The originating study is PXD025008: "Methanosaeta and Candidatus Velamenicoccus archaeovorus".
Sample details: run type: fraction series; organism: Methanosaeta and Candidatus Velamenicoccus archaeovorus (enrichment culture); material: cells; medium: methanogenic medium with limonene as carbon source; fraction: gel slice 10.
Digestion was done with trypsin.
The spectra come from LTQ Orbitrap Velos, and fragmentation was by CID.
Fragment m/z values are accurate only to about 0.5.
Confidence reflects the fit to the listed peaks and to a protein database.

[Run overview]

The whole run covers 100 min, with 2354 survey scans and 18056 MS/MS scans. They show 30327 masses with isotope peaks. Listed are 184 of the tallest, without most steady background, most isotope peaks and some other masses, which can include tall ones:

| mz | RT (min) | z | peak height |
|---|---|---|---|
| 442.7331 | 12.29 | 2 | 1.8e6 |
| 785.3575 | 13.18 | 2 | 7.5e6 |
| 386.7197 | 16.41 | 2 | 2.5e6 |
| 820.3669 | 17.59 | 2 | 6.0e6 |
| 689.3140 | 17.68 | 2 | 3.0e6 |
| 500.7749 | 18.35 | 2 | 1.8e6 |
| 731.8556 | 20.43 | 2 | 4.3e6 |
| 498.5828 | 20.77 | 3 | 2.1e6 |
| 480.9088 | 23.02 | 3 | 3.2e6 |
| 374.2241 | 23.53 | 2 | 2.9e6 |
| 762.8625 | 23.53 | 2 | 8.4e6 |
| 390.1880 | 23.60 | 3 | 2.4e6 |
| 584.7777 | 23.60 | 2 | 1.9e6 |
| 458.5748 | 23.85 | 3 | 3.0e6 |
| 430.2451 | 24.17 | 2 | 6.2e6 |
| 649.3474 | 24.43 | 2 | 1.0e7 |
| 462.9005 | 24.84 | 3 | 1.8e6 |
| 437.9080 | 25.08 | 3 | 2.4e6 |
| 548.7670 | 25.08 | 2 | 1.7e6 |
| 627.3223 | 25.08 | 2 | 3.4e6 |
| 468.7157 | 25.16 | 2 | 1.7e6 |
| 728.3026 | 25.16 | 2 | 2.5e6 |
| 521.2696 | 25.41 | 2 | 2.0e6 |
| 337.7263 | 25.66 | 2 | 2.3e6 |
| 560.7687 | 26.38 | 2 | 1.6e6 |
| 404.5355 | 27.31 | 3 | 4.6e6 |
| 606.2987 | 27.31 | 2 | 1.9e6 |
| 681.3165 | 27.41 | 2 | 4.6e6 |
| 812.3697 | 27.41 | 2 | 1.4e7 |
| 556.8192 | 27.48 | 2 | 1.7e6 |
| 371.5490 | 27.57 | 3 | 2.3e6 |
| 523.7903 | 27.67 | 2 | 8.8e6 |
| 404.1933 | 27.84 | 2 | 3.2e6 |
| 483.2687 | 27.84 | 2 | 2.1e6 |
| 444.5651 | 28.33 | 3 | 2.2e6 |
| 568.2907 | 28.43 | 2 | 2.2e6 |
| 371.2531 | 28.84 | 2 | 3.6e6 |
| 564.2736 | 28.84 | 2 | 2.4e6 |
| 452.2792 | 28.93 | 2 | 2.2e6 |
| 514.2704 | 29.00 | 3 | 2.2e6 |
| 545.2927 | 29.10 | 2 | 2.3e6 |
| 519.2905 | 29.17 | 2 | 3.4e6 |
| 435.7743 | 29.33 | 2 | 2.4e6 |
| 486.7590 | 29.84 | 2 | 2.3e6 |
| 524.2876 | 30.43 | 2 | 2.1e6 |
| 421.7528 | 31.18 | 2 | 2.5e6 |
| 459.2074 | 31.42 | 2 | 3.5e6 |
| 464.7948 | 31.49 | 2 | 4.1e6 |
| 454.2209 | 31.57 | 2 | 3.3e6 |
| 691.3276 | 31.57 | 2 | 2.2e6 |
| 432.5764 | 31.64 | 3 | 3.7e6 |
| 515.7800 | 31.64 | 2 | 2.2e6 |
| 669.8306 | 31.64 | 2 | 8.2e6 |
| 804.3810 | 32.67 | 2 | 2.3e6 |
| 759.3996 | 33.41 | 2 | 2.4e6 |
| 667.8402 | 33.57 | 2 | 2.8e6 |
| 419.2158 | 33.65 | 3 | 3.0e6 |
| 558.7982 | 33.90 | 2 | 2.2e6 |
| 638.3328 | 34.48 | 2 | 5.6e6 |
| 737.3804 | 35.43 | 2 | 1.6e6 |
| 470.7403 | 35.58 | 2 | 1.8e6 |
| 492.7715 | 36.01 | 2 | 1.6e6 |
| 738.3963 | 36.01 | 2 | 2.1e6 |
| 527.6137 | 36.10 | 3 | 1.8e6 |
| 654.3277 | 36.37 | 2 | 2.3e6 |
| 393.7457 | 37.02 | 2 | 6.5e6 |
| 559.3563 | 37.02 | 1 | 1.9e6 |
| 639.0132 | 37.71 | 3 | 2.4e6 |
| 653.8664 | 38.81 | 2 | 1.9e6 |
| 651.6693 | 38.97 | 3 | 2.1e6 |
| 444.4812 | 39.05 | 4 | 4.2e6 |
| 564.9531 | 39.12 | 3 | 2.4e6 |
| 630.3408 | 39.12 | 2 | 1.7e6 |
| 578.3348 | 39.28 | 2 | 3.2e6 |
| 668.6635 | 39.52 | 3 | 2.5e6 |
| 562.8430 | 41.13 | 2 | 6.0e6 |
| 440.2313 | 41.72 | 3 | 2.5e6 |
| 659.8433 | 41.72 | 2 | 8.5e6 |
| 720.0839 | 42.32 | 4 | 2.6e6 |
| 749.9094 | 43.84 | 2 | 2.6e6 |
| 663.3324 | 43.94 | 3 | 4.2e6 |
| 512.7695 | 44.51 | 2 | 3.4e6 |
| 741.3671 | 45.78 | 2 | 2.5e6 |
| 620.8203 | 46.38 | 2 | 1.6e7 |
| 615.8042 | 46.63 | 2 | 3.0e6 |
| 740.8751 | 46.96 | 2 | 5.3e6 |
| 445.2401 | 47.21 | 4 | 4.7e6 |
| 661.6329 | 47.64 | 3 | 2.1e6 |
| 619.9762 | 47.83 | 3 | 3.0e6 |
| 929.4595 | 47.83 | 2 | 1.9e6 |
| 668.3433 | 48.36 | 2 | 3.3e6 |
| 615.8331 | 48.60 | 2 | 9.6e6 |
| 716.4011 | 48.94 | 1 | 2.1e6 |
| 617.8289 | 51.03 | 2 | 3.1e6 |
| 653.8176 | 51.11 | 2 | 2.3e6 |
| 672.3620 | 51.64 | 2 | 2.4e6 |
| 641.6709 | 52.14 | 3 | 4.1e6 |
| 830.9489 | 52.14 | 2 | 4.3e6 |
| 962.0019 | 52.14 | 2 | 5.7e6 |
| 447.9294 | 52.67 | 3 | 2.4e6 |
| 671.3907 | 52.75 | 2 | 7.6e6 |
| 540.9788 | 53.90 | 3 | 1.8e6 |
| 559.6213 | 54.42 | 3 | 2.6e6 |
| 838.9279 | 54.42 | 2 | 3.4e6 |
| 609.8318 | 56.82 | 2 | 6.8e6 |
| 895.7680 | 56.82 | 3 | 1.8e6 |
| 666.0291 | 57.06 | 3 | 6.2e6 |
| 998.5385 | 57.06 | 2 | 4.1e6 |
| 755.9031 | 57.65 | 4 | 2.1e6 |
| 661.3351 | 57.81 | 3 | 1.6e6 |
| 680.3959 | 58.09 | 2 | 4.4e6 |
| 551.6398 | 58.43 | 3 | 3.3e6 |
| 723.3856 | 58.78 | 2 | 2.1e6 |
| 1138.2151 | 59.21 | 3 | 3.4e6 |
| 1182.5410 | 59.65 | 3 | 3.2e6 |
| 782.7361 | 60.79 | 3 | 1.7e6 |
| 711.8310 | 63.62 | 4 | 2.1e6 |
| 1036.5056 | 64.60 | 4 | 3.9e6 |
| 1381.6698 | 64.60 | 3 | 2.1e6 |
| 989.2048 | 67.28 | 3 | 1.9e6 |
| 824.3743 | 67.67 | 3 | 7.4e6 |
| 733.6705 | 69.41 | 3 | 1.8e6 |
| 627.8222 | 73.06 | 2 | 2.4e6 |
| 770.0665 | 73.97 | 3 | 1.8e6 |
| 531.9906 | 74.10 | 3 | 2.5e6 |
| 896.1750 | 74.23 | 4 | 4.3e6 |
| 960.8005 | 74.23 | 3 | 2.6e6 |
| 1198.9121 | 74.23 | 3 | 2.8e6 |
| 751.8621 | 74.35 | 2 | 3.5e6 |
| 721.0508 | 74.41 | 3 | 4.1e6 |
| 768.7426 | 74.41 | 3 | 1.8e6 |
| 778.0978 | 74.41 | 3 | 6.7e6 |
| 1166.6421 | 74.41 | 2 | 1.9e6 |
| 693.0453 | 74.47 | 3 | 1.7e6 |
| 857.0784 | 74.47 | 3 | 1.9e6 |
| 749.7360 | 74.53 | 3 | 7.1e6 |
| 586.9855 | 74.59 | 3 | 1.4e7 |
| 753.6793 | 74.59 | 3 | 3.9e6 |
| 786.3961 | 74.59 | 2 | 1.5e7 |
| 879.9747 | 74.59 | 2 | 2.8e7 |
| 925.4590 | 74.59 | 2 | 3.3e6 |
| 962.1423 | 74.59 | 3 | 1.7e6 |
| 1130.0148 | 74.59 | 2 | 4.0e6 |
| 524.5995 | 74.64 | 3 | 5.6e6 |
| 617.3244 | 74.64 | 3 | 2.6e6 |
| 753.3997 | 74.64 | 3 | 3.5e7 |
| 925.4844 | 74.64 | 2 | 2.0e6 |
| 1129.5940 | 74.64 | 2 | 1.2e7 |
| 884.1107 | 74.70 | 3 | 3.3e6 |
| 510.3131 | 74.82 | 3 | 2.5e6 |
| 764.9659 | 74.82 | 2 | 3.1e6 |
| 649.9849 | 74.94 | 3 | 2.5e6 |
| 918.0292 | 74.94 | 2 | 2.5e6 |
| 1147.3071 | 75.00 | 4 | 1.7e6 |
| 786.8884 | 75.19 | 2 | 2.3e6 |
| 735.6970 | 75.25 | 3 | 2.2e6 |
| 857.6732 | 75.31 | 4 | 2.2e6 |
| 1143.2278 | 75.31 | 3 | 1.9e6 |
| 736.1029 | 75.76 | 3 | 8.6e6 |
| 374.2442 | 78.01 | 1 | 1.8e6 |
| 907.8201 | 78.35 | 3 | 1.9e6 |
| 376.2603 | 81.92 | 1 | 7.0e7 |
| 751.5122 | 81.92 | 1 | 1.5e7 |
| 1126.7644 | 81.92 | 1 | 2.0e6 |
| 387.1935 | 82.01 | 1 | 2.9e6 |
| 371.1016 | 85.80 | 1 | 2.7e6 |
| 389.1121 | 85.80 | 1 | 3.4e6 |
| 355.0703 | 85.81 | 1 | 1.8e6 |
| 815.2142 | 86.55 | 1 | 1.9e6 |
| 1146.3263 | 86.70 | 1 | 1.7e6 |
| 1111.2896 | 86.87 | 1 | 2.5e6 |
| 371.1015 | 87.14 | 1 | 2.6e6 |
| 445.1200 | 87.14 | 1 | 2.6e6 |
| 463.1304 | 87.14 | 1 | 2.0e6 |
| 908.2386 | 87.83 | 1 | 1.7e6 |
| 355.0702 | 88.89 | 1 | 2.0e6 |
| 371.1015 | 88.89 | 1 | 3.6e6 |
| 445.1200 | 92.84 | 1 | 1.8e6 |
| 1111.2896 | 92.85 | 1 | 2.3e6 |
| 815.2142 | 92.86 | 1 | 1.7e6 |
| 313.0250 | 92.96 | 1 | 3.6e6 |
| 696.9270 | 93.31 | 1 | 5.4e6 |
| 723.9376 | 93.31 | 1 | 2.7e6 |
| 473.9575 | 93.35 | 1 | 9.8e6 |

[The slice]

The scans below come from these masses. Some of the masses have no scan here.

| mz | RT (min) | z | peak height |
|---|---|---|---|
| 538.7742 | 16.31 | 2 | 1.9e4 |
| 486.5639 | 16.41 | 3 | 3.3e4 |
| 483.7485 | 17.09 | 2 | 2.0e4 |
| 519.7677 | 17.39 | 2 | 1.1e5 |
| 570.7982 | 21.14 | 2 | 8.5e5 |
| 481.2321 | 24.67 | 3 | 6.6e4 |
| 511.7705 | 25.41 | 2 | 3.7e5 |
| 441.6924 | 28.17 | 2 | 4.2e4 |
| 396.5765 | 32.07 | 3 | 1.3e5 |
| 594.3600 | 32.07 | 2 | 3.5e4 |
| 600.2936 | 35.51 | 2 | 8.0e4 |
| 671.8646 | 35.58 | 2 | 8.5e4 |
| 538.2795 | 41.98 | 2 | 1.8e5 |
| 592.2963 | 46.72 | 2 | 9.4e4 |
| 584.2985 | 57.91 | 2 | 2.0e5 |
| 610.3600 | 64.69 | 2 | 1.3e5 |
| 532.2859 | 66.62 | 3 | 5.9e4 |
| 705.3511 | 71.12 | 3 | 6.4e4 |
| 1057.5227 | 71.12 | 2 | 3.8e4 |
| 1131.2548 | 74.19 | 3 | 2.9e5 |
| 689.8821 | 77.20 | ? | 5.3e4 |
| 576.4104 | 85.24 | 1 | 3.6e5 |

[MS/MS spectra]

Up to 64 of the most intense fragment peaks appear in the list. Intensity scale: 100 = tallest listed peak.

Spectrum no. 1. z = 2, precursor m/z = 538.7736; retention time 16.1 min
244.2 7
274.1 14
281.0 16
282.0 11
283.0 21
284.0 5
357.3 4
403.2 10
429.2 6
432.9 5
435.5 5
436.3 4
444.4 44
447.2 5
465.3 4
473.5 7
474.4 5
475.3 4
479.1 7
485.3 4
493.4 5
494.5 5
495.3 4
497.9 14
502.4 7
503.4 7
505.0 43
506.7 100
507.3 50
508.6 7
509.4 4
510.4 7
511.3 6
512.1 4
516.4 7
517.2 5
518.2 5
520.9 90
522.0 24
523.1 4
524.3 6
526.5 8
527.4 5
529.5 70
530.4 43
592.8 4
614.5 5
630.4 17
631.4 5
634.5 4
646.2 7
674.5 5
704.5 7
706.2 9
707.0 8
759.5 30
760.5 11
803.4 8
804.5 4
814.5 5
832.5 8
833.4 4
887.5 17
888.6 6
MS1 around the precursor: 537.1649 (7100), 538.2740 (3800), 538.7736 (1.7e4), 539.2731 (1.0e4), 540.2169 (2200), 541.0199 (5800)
Best hit: [+42.0106]-M[+15.9949]KEQVEVR
Confidence in the match: secure
Fragment assignments: 274.1 y2; 403.2 y3; 429.2 b3-H2O; 444.4 y7^2; 447.2 b3; 485.3 y4-NH3; 502.4 y4; 529.5 prec-H2O^2; 630.4 y5; 631.4 y5 iso1; 674.5 b5; 759.5 y6; 760.5 y6 iso1; 803.4 b6; 804.5 b6 iso1; 887.5 y7; 888.6 y7 iso1

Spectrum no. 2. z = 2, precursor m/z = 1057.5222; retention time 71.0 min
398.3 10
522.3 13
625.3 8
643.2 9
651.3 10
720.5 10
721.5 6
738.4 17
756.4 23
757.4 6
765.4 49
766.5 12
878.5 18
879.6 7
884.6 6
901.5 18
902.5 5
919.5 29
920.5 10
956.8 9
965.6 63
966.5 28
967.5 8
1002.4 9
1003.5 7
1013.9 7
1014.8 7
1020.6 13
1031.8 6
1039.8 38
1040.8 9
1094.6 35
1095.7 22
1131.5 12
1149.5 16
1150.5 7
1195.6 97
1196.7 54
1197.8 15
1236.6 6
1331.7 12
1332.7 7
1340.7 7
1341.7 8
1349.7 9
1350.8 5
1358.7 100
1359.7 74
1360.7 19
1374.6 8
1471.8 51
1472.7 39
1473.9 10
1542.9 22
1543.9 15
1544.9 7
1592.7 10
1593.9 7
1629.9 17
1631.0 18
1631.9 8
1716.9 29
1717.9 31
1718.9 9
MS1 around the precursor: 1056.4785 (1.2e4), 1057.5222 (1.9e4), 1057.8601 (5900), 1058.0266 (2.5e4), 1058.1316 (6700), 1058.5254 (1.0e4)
Best hit: SPGGVSSALYTESINEFLSR
Confidence in the match: secure
Fragment assignments: 398.3 b5; 522.3 y4; 625.3 b8-H2O; 643.2 b8; 651.3 y5; 738.4 b9-H2O; 756.4 b9; 757.4 b9 iso1; 765.4 y6; 766.5 y6 iso1; 878.5 y7; 879.6 y7 iso1; 901.5 b10-H2O; 902.5 b10-H2O iso1; 919.5 b10; 920.5 b10 iso1; 965.6 y8; 966.5 y8 iso1; 1002.4 b11-H2O; 1013.9 y19^2; 1020.6 b11; 1094.6 y9; 1095.7 y9 iso1; 1131.5 b12-H2O; 1149.5 b12; 1150.5 b12 iso1; 1195.6 y10; 1196.7 y10 iso1; 1236.6 b13; 1331.7 b14-H2O; 1332.7 b14-H2O iso1; 1340.7 y11-H2O; 1341.7 y11-NH3; 1349.7 b14; 1350.8 b14 iso1; 1358.7 y11; 1359.7 y11 iso1; 1471.8 y12; 1472.7 y12 iso1; 1542.9 y13; 1543.9 y13 iso1; 1592.7 b16; 1593.9 b16 iso1; 1629.9 y14; 1631.0 y14 iso1; 1716.9 y15; 1717.9 y15 iso1

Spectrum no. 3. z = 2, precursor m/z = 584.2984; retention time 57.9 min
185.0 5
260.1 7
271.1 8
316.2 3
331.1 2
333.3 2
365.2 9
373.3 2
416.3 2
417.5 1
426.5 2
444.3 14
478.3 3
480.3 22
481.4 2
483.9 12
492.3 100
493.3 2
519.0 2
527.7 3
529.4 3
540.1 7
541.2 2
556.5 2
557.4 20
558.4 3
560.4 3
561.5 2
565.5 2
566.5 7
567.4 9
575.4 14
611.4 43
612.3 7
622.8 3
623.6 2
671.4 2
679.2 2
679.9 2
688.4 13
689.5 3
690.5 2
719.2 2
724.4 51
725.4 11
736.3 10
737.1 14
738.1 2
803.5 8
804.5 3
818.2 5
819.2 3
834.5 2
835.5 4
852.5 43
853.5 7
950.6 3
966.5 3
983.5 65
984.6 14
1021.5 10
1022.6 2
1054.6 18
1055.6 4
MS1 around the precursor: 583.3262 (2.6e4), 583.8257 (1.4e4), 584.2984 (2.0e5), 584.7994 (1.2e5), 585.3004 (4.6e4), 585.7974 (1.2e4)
Best hit: IAMQLMDFAK
Confidence in the match: secure
Fragment assignments: 185.0 b2; 316.2 b3; 365.2 y3; 444.3 b4; 480.3 y4; 481.4 y4 iso1; 492.3 y8^2; 529.4 a5; 557.4 b5; 558.4 b5 iso1; 575.4 prec-H2O^2; 611.4 y5; 612.3 y5 iso1; 671.4 b6-NH3; 688.4 b6; 689.5 b6 iso1; 724.4 y6; 725.4 y6 iso1; 803.5 b7; 804.5 b7 iso1; 834.5 y7-H2O; 835.5 y7-NH3; 852.5 y7; 853.5 y7 iso1; 950.6 b8; 966.5 y8-NH3; 983.5 y8; 984.6 y8 iso1; 1021.5 b9; 1022.6 b9 iso1; 1054.6 y9; 1055.6 y9 iso1

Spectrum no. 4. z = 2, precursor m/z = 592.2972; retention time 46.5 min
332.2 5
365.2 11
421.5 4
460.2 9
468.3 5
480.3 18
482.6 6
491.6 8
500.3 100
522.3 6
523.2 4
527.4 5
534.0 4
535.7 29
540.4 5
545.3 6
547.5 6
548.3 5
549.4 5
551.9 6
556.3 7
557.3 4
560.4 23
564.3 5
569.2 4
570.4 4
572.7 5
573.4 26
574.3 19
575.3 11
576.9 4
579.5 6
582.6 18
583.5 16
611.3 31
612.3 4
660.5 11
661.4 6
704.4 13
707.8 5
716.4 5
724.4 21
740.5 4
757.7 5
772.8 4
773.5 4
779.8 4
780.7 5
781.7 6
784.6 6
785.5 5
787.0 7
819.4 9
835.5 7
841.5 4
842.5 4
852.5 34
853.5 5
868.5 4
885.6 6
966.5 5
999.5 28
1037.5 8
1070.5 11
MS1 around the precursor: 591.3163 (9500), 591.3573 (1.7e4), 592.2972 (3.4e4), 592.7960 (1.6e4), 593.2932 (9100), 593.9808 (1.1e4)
Relative to scan 3, this peptide measures about 16.00 Da heavier. The peaks in common include scan 3's y3, y4, y5, y6 and y7. Moved by the same mass: that scan's b3 to 332.2, b4 to 460.2, b5 to 573.4, b6 to 704.4, b7 to 819.4.
Best hit: IAM[+15.9949]QLMDFAK
Confidence in the match: secure
Fragment assignments: 332.2 b3; 365.2 y3; 460.2 b4; 480.3 y4; 500.3 y8^2; 535.7 y9^2; 545.3 a5; 556.3 b5-NH3; 573.4 b5; 611.3 y5; 612.3 y5 iso1; 704.4 b6; 724.4 y6; 819.4 b7; 835.5 y7-NH3; 852.5 y7; 853.5 y7 iso1; 966.5 b8; 999.5 y8; 1037.5 b9; 1070.5 y9

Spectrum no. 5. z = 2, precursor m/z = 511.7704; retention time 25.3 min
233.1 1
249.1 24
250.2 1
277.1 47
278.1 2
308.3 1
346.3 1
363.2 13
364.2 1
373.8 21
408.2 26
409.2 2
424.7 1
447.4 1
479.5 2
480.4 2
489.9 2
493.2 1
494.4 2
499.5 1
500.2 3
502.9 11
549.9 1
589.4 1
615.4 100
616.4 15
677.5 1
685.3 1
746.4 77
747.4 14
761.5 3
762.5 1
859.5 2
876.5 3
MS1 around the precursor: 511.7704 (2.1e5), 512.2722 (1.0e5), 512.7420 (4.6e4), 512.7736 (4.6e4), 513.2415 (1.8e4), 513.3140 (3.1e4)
Best hit: YLMPATAQK
Confidence in the match: secure
Fragment assignments: 249.1 a2; 277.1 b2; 346.3 y3; 373.8 y7^2; 408.2 b3; 409.2 b3 iso1; 500.2 y5-H2O; 502.9 prec-H2O^2; 615.4 y6; 616.4 y6 iso1; 746.4 y7; 747.4 y7 iso1; 876.5 b8

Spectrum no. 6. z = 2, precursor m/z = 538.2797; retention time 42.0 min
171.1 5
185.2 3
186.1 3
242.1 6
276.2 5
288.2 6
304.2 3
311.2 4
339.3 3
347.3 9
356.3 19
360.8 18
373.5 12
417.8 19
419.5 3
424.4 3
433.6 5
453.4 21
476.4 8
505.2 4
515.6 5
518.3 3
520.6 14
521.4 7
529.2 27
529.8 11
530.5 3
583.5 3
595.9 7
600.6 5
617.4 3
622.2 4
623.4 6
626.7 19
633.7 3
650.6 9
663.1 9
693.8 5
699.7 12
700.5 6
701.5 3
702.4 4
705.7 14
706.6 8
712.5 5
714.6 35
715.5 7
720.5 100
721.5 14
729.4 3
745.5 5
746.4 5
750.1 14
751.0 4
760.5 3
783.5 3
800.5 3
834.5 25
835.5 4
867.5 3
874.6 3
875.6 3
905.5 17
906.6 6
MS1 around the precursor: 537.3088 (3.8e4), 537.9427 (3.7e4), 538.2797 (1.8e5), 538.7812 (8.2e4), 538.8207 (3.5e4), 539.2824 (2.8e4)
Best hit: GLANPFEATR
Confidence in the match: secure
Fragment assignments: 276.2 y2; 339.3 b4-NH3; 347.3 y3; 356.3 b4; 360.8 y6^2; 417.8 y7^2; 453.4 b5 or y8^2; 476.4 y4; 529.2 prec-H2O^2; 583.5 b6-NH3; 623.4 y5; 702.4 y6-H2O; 712.5 b7-NH3; 720.5 y6; 721.5 y6 iso1; 729.4 b7; 783.5 b8-NH3; 800.5 b8; 834.5 y7; 835.5 y7 iso1; 905.5 y8; 906.6 y8 iso1

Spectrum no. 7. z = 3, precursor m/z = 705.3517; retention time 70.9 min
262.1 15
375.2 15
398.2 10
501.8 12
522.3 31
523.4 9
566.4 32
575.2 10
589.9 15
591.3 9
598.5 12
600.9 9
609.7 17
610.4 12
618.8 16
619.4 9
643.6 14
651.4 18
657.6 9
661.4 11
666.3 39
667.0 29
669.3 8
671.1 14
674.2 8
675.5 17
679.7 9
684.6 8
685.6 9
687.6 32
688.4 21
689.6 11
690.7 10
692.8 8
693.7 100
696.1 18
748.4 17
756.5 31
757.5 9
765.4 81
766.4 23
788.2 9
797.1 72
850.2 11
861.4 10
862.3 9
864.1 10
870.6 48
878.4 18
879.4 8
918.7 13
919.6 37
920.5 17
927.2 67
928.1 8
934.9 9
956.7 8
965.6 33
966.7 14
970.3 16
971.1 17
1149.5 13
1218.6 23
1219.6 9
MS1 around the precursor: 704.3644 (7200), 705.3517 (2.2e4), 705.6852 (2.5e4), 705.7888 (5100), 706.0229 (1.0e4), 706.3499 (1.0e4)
The same neutral mass as scan 2, at another charge and at about the same time. The peaks in common include that scan's b5, b9, b10, b12, y4, y5, y6 and y8.
Best hit: SPGGVSSALYTESINEFLSR
Confidence in the match: secure
Fragment assignments: 375.2 y3; 398.2 b5; 501.8 b11-H2O^2; 522.3 y4; 523.4 y4 iso1; 566.4 b12-H2O^2; 598.5 y10^2; 618.8 b13^2; 651.4 y5; 666.3 b14-H2O^2; 675.5 b14^2; 748.4 y6-NH3; 756.5 b9; 757.5 b9 iso1; 765.4 y6; 766.4 y6 iso1; 797.1 b16^2; 850.2 y15-H2O^2; 870.6 b17^2; 919.6 b10; 920.5 b10 iso1; 927.2 b18^2; 965.6 y8; 966.7 y8 iso1; 1149.5 b12; 1218.6 b13-H2O; 1219.6 b13-H2O iso1

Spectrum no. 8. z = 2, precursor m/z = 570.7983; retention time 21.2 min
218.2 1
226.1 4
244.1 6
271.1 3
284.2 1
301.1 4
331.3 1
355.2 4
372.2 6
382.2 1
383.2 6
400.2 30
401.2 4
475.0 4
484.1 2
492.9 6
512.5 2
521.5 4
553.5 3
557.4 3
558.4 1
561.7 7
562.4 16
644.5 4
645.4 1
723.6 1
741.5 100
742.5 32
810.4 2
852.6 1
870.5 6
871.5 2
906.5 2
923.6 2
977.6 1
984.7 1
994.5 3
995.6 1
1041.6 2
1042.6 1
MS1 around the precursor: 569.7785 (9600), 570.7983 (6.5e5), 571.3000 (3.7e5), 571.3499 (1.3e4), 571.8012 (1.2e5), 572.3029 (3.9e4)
Best hit: VGNEPSPELAK
Confidence in the match: secure
Fragment assignments: 218.2 y2; 271.1 b3; 331.3 y3; 372.2 a4; 382.2 b4-H2O; 383.2 b4-NH3; 400.2 b4; 401.2 b4 iso1; 492.9 y9^2; 521.5 y10^2; 557.4 y5; 558.4 y5 iso1; 644.5 y6; 645.4 y6 iso1; 741.5 y7; 742.5 y7 iso1; 810.4 b8; 870.5 y8; 871.5 y8 iso1; 923.6 b9; 994.5 b10; 995.6 b10 iso1; 1041.6 y10; 1042.6 y10 iso1

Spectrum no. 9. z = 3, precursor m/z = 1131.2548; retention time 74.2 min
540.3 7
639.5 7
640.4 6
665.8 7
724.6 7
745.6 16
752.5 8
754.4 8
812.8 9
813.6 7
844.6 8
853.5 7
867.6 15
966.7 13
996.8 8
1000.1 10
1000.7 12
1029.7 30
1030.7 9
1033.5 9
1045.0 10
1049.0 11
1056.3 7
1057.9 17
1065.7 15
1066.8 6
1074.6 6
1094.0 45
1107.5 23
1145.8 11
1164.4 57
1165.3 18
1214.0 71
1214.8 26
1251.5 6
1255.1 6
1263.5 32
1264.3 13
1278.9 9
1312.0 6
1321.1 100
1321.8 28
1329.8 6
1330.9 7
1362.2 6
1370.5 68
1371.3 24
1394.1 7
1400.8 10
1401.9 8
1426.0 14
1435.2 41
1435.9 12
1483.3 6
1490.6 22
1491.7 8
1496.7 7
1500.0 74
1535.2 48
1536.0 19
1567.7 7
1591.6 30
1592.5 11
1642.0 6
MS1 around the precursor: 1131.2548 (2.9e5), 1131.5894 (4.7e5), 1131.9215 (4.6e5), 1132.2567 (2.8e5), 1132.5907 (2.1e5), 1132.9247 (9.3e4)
Best hit: LPLAEEVDVVNVDELDQLAGQDGKVEINELK
Confidence in the match: secure
Fragment assignments: 724.6 a7; 745.6 y6; 752.5 b7; 812.8 y15-H2O^2; 844.6 y7; 867.6 b8; 966.7 b9; 996.8 b18^2; 1000.1 y18^2 or y27^3; 1029.7 y9; 1030.7 y9 iso1; 1057.9 y19^2; 1065.7 b10; 1066.8 b10 iso1; 1094.0 y30^3; 1107.5 y20^2; 1164.4 y21^2; 1214.0 y22^2; 1263.5 y23^2; 1278.9 b12; 1321.1 y24^2; 1329.8 y12; 1370.5 y25^2; 1400.8 y13; 1401.9 y13 iso1; 1426.0 y26-H2O^2; 1435.2 y26^2; 1490.6 y27-H2O^2; 1535.2 y28^2; 1591.6 y29^2; 1642.0 y15

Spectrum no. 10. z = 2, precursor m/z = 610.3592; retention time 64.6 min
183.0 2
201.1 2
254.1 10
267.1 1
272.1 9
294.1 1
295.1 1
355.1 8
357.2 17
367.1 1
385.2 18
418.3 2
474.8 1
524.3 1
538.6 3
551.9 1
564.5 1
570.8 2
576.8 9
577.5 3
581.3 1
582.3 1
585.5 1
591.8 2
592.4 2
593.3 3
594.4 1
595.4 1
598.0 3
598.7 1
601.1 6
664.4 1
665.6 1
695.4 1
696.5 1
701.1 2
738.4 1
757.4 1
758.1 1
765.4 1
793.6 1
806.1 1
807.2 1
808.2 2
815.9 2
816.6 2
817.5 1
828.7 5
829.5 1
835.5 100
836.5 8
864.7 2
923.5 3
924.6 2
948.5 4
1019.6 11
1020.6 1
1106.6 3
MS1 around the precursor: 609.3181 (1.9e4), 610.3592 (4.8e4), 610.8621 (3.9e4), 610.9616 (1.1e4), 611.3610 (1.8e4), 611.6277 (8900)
Best hit: ISAIPTLMVFK
Confidence in the match: secure
Fragment assignments: 254.1 b3-H2O; 272.1 b3; 357.2 a4; 385.2 b4; 418.3 y7^2; 835.5 y7; 836.5 y7 iso1; 948.5 y8; 1019.6 y9; 1020.6 y9 iso1; 1106.6 y10

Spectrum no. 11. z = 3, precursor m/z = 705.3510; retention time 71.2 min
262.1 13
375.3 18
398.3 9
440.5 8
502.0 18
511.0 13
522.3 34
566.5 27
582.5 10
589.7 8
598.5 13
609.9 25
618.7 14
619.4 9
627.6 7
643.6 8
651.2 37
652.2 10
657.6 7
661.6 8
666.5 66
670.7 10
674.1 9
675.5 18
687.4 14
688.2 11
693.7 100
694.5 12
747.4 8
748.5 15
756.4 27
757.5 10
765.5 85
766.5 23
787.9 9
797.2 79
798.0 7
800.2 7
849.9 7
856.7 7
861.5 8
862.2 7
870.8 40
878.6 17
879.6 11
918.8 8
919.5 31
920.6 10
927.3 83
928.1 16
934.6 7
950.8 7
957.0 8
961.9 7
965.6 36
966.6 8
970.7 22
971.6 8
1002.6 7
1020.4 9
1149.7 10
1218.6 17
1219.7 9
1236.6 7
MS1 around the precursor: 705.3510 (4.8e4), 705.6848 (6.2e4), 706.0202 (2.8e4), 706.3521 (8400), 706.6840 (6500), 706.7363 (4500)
The same neutral mass as scan 2, in a different charge state and at about the same time. The peaks in common include that scan's b9, b10, b12, b13, y4, y6, y7 and y8.
Best hit: SPGGVSSALYTESINEFLSR
Confidence in the match: secure
Fragment assignments: 262.1 y2; 375.3 y3; 398.3 b5; 502.0 b11-H2O^2; 511.0 b11^2; 522.3 y4; 566.5 b12-H2O^2; 598.5 y10^2; 609.9 b13-H2O^2; 666.5 b14-H2O^2; 675.5 b14^2; 747.4 y6-H2O; 748.5 y6-NH3; 756.4 b9; 757.5 b9 iso1; 765.5 y6; 766.5 y6 iso1; 787.9 b16-H2O^2; 797.2 b16^2; 849.9 y15-H2O^2; 870.8 b17^2; 878.6 y7; 879.6 y7 iso1; 919.5 b10; 920.6 b10 iso1; 927.3 b18^2; 965.6 y8; 966.6 y8 iso1; 970.7 b19^2; 1002.6 b11-H2O; 1149.7 b12; 1218.6 b13-H2O; 1219.7 b13-H2O iso1; 1236.6 b13

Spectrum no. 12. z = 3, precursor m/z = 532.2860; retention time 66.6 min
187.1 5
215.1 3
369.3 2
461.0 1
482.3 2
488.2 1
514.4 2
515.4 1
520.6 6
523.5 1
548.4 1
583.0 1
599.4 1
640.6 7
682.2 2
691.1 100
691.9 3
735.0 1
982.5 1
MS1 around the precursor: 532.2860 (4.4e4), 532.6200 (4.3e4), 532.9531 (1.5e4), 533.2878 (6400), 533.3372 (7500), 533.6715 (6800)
Best hit: DVTDEDIVLILGHR
Confidence in the match: probable
Fragment assignments: 187.1 a2; 215.1 b2; 369.3 y3; 640.6 y11^2; 691.1 y12^2

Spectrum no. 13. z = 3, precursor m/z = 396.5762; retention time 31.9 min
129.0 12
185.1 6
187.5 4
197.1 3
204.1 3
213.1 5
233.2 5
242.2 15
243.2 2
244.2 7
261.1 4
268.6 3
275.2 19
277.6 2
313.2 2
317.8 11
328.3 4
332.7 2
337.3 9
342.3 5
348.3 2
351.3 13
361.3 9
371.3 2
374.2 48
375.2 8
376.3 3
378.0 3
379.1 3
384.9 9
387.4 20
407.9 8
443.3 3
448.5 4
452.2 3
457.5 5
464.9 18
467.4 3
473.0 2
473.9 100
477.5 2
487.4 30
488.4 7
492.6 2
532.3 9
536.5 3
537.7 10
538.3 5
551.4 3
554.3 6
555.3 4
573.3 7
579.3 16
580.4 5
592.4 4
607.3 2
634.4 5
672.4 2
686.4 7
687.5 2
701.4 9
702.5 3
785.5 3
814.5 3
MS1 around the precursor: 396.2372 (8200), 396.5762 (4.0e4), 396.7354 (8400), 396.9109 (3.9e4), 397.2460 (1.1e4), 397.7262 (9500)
Best hit: LKPGASFLVAGK
Confidence in the match: secure
Fragment assignments: 129.0 y1-H2O or y3-H2O^2; 204.1 y2; 242.2 b2; 275.2 y3; 317.8 y6^2; 351.3 b7^2; 361.3 y7^2; 374.2 y4; 375.2 y4 iso1; 407.9 b8^2; 464.9 y10-H2O^2; 467.4 b5; 473.9 y10^2; 487.4 y5; 488.4 y5 iso1; 537.7 y11^2; 554.3 b6; 634.4 y6; 701.4 b7; 702.5 b7 iso1; 814.5 b8

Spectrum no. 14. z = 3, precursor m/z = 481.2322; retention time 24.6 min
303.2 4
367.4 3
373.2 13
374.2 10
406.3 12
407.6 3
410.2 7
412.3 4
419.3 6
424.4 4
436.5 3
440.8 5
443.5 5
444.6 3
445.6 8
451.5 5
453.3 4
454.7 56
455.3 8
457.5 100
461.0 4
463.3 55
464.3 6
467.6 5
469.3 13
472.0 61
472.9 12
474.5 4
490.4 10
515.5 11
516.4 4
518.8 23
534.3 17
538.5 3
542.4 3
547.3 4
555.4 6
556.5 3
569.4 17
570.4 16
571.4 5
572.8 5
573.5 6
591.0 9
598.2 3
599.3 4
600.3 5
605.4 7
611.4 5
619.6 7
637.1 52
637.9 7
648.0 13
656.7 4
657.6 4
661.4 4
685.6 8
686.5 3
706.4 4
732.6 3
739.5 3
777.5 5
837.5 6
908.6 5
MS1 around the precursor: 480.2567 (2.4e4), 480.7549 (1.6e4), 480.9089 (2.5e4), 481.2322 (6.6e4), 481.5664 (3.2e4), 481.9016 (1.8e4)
Best hit: RDIAYSMAAGGSSR
Confidence in the match: secure
Fragment assignments: 303.2 y7^2; 406.3 y4; 412.3 y9^2; 419.3 b7^2; 454.7 b8^2; 463.3 y5; 464.3 y5 iso1; 490.4 b9^2; 518.8 b10^2; 534.3 y6; 547.3 b11^2; 591.0 b12^2; 605.4 y7; 706.4 b6; 837.5 b7

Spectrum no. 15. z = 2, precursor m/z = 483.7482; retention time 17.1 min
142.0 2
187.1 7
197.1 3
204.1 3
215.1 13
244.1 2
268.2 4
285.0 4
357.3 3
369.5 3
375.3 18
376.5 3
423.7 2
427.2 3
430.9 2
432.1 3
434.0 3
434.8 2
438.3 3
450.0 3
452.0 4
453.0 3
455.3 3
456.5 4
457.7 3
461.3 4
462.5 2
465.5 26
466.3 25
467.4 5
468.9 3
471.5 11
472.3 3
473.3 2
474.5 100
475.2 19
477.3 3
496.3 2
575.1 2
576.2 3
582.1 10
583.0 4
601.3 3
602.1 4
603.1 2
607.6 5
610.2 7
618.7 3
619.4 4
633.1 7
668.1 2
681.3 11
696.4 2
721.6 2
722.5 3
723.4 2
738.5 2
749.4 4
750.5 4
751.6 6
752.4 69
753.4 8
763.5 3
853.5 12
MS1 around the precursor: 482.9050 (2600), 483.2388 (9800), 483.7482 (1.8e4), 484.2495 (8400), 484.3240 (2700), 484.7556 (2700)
Best hit: ITAANYEGK
Confidence in the match: secure
Fragment assignments: 197.1 b2-H2O; 204.1 y2; 215.1 b2; 268.2 b3-H2O; 357.3 b4; 471.5 b5; 474.5 prec-H2O^2; 496.3 y4; 681.3 y6; 752.4 y7; 753.4 y7 iso1; 763.5 b7; 853.5 y8

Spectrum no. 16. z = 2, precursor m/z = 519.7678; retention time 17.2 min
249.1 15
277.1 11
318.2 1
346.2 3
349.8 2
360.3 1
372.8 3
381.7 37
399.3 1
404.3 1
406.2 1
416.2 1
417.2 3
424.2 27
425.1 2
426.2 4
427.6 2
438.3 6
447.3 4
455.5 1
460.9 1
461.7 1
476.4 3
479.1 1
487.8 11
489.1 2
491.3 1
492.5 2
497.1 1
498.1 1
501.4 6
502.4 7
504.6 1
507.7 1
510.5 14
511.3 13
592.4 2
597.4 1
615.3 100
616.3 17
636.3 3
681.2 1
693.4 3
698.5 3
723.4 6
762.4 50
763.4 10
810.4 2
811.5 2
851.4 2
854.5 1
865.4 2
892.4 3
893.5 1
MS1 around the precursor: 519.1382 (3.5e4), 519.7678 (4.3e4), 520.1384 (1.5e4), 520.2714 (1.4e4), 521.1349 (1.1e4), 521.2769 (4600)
Against scan 5, the neutral mass is about 15.99 Da heavier. Shared peaks include scan 5's b2, y3 and y6. Moved by the same mass, divided by the ion's charge: scan 5's b3 to 424.2, b8 to 892.4, y7 to 762.4, y7^2 to 381.7.
Best hit: YLM[+15.9949]PATAQK
Confidence in the match: secure
Fragment assignments: 249.1 a2; 277.1 b2; 346.2 y3; 381.7 y7^2; 424.2 b3; 425.1 b3 iso1; 438.3 y8^2; 447.3 y4; 510.5 prec-H2O^2; 592.4 b5; 615.3 y6; 616.3 y6 iso1; 693.4 b6; 762.4 y7; 763.4 y7 iso1; 892.4 b8; 893.5 b8 iso1

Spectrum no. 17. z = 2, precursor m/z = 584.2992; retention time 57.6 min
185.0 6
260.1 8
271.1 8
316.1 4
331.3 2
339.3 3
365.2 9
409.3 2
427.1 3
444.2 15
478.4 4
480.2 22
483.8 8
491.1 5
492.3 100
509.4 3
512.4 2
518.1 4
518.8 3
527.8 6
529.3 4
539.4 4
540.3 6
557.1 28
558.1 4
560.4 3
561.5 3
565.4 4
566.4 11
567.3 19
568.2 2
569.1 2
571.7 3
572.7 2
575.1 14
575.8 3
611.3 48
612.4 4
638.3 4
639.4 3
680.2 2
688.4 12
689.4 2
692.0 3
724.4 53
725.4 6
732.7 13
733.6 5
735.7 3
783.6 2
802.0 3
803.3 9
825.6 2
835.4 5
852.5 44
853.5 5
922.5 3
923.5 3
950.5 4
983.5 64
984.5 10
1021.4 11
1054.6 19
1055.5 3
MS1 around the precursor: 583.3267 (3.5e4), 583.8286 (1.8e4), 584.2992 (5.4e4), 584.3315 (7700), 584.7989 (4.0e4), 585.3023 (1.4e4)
Same precursor as scan 3 and at about the same time. The peaks in common include that scan's y3, y4, y5, y6, y7, y8, y8^2 and y9.
Best hit: IAMQLMDFAK
Confidence in the match: secure
Fragment assignments: 185.0 b2; 316.1 b3; 365.2 y3; 444.2 b4; 480.2 y4; 492.3 y8^2; 527.8 y9^2; 529.3 a5; 539.4 b5-H2O; 540.3 b5-NH3; 575.1 prec-H2O^2; 611.3 y5; 612.4 y5 iso1; 688.4 b6; 689.4 b6 iso1; 724.4 y6; 725.4 y6 iso1; 803.3 b7; 835.4 y7-NH3; 852.5 y7; 853.5 y7 iso1; 950.5 b8; 983.5 y8; 984.5 y8 iso1; 1021.4 b9; 1054.6 y9; 1055.5 y9 iso1

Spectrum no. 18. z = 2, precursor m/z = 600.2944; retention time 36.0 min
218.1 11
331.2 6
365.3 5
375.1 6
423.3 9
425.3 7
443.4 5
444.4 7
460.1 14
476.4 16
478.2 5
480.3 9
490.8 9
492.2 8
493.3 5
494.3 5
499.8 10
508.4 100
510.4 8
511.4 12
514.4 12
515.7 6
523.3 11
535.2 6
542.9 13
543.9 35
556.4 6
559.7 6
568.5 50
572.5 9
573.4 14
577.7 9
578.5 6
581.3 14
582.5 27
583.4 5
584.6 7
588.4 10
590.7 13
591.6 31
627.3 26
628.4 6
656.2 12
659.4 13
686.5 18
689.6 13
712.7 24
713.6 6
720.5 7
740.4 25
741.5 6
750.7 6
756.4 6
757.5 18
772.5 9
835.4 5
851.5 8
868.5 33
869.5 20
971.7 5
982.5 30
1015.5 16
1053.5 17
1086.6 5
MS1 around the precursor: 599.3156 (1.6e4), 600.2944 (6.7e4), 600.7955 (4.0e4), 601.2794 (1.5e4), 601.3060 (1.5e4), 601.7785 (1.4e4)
Relative to scan 4, the neutral mass is about 15.99 Da heavier. The peaks in common include scan 4's b4, b5, y3 and y4. Moved by the same mass: that scan's b6 to 720.5, b7 to 835.4, b8 to 982.5, b9 to 1053.5, y5 to 627.3.
Best hit: IAM[+15.9949]QLM[+15.9949]DFAK
Confidence in the match: secure
Fragment assignments: 218.1 y2; 365.3 y3; 443.4 b4-NH3; 460.1 b4; 480.3 y4; 508.4 y8^2; 543.9 y9^2; 556.4 b5-NH3; 573.4 b5; 591.6 prec-H2O^2; 627.3 y5; 628.4 y5 iso1; 720.5 b6; 740.4 y6; 741.5 y6 iso1; 835.4 b7; 868.5 y7; 869.5 y7 iso1; 982.5 b8; 1015.5 y8; 1053.5 b9; 1086.6 y9

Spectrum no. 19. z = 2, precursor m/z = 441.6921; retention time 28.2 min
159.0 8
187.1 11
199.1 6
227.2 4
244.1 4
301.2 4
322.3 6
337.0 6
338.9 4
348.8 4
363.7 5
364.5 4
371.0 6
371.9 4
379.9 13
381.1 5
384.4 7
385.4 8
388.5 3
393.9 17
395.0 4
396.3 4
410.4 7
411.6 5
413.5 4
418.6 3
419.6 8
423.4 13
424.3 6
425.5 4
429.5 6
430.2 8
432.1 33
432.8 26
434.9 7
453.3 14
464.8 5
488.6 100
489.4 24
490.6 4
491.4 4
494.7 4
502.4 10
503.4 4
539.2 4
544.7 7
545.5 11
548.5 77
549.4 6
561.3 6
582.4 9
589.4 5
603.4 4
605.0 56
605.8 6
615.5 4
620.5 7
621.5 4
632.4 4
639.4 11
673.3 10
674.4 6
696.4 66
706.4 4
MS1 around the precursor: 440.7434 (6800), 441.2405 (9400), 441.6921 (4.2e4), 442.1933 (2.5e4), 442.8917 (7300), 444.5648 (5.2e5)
Best hit: DAGGEMFR
Confidence in the match: secure
Fragment assignments: 159.0 a2; 187.1 b2; 244.1 b3; 301.2 b4; 322.3 y2; 430.2 b5; 432.8 prec-H2O^2; 453.3 y3; 561.3 b6; 582.4 y4; 639.4 y5; 696.4 y6

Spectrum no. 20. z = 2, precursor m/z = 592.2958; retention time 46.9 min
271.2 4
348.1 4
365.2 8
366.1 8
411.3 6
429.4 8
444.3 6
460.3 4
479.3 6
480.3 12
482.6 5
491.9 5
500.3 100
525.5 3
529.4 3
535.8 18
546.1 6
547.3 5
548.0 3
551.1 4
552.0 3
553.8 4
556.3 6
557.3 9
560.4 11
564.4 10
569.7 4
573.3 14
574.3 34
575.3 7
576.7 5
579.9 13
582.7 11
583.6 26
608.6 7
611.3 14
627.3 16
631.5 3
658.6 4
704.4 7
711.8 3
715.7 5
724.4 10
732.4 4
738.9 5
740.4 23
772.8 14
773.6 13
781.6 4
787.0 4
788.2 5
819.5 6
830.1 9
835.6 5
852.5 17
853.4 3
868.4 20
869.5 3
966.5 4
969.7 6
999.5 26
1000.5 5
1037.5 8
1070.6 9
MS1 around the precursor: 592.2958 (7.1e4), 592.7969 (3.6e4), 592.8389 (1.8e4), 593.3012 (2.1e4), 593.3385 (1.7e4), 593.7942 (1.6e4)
The same precursor as scan 4 and at about the same time. Shared peaks include that scan's y4, y5, y6, y7, y8, y8^2, y9 and y9^2.
Best hit: IAM[+15.9949]QLMDFAK
Confidence in the match: probable
Other contenders: IAMQLM[+15.9949]DFAK - outside chance
Fragment assignments under the best match: 365.2 y3; 460.3 b4; 480.3 y4; 500.3 y8^2; 535.8 y9^2; 556.3 b5-NH3; 573.3 b5; 583.6 prec-H2O^2; 611.3 y5; 704.4 b6; 724.4 y6; 819.5 b7; 852.5 y7; 853.4 y7 iso1; 966.5 b8; 999.5 y8; 1000.5 y8 iso1; 1037.5 b9; 1070.6 y9

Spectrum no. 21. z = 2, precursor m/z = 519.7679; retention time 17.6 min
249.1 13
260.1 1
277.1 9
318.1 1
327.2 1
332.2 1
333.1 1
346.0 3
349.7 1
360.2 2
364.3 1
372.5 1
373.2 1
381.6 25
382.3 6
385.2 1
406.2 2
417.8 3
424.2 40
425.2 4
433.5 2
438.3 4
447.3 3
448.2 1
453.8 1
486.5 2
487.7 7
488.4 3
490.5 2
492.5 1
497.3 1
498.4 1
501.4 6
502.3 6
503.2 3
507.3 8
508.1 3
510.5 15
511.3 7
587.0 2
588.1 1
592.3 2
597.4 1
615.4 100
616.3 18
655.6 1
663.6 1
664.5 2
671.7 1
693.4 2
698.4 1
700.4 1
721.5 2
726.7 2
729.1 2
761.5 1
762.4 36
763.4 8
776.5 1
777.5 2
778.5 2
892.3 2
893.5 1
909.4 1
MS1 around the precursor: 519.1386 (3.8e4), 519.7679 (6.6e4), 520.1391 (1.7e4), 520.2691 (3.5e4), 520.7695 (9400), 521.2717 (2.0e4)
The same precursor as scan 16 and at about the same time. The peaks in common include that scan's b3, b6, b8, y4, y6, y7, y7^2 and y8^2.
Best hit: YLM[+15.9949]PATAQK
Confidence in the match: secure
Fragment assignments: 249.1 a2; 277.1 b2; 381.6 y7^2; 406.2 b3-H2O; 424.2 b3; 425.2 b3 iso1; 438.3 y8^2; 447.3 y4; 448.2 y4 iso1; 510.5 prec-H2O^2; 615.4 y6; 616.3 y6 iso1; 693.4 b6; 762.4 y7; 763.4 y7 iso1; 892.3 b8; 893.5 b8 iso1

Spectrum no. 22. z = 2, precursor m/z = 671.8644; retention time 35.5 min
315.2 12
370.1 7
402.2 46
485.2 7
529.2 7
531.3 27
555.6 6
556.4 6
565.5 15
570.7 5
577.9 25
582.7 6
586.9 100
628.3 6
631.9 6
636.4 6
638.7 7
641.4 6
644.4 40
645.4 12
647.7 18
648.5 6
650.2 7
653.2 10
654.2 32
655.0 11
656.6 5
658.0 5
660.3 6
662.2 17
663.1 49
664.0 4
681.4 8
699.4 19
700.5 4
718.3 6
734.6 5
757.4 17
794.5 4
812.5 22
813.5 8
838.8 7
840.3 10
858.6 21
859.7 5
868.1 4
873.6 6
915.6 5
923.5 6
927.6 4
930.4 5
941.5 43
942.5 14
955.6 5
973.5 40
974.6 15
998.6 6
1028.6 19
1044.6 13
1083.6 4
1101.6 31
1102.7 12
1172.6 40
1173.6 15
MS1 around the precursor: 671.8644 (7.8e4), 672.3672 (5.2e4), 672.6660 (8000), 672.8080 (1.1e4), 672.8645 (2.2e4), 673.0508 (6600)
Best hit: AVAGADTLIESPAK
Confidence in the match: secure
Fragment assignments: 315.2 y3; 370.1 b5; 402.2 y4; 485.2 b6; 531.3 y5; 577.9 y12-H2O^2; 586.9 y12^2; 636.4 y13^2; 644.4 y6; 645.4 y6 iso1; 663.1 prec-H2O^2; 681.4 b8-H2O; 699.4 b8; 700.5 b8 iso1; 757.4 y7; 794.5 b9-H2O; 812.5 b9; 813.5 b9 iso1; 858.6 y8; 859.7 y8 iso1; 923.5 b10-H2O; 941.5 b10; 942.5 b10 iso1; 955.6 y9-H2O; 973.5 y9; 974.6 y9 iso1; 1028.6 b11; 1044.6 y10; 1083.6 y11-H2O; 1101.6 y11; 1102.7 y11 iso1; 1172.6 y12; 1173.6 y12 iso1

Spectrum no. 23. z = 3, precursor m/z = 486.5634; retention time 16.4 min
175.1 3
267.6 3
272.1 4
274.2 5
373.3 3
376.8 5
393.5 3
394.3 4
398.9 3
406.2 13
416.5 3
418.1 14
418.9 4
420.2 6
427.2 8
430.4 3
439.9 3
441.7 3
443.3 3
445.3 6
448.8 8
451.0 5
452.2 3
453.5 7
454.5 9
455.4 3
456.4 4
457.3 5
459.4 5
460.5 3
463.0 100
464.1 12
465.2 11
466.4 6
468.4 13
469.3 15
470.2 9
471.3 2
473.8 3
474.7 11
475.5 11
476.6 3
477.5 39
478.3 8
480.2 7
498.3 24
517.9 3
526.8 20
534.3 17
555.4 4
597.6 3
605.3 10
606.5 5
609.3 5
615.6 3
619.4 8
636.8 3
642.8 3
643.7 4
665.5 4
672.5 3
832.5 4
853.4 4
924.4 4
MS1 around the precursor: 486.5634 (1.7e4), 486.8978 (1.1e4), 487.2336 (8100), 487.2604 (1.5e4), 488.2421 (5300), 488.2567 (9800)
Relative to scan 14, the neutral mass is about 15.99 Da heavier. The peaks in common include scan 14's y4, y6 and y7. Moved by the same mass, divided by the ion's charge: scan 14's b7 to 853.4, b7^2 to 427.2, b8^2 to 463.0, b9^2 to 498.3, b10^2 to 526.8.
Best hit: RDIAYSM[+15.9949]AAGGSSR
Confidence in the match: secure
Fragment assignments: 272.1 b2; 376.8 y8^2; 406.2 y4; 420.2 y9^2; 427.2 b7^2; 456.4 b4; 463.0 b8^2; 498.3 b9^2; 526.8 b10^2; 534.3 y6; 555.4 b11^2; 605.3 y7; 619.4 b5; 853.4 b7; 924.4 b8

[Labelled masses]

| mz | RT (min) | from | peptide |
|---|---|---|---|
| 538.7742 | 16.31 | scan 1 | [+42.0106]-M[+15.9949]KEQVEVR |
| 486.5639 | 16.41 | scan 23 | RDIAYSM[+15.9949]AAGGSSR |
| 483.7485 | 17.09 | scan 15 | ITAANYEGK |
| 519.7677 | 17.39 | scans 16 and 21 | YLM[+15.9949]PATAQK |
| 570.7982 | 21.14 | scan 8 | VGNEPSPELAK |
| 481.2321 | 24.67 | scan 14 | RDIAYSMAAGGSSR |
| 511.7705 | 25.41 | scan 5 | YLMPATAQK |
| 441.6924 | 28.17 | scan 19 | DAGGEMFR |
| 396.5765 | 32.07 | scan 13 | LKPGASFLVAGK |
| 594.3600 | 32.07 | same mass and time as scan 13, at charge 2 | LKPGASFLVAGK |
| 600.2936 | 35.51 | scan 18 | IAM[+15.9949]QLM[+15.9949]DFAK |
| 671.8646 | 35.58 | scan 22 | AVAGADTLIESPAK |
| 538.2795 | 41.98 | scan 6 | GLANPFEATR |
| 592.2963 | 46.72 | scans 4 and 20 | IAM[+15.9949]QLMDFAK |
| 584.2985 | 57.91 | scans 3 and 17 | IAMQLMDFAK |
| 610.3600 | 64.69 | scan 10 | ISAIPTLMVFK |
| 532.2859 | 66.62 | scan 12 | DVTDEDIVLILGHR |
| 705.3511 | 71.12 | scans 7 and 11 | SPGGVSSALYTESINEFLSR |
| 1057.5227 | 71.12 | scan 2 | SPGGVSSALYTESINEFLSR |
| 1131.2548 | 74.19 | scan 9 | LPLAEEVDVVNVDELDQLAGQDGKVEINELK |
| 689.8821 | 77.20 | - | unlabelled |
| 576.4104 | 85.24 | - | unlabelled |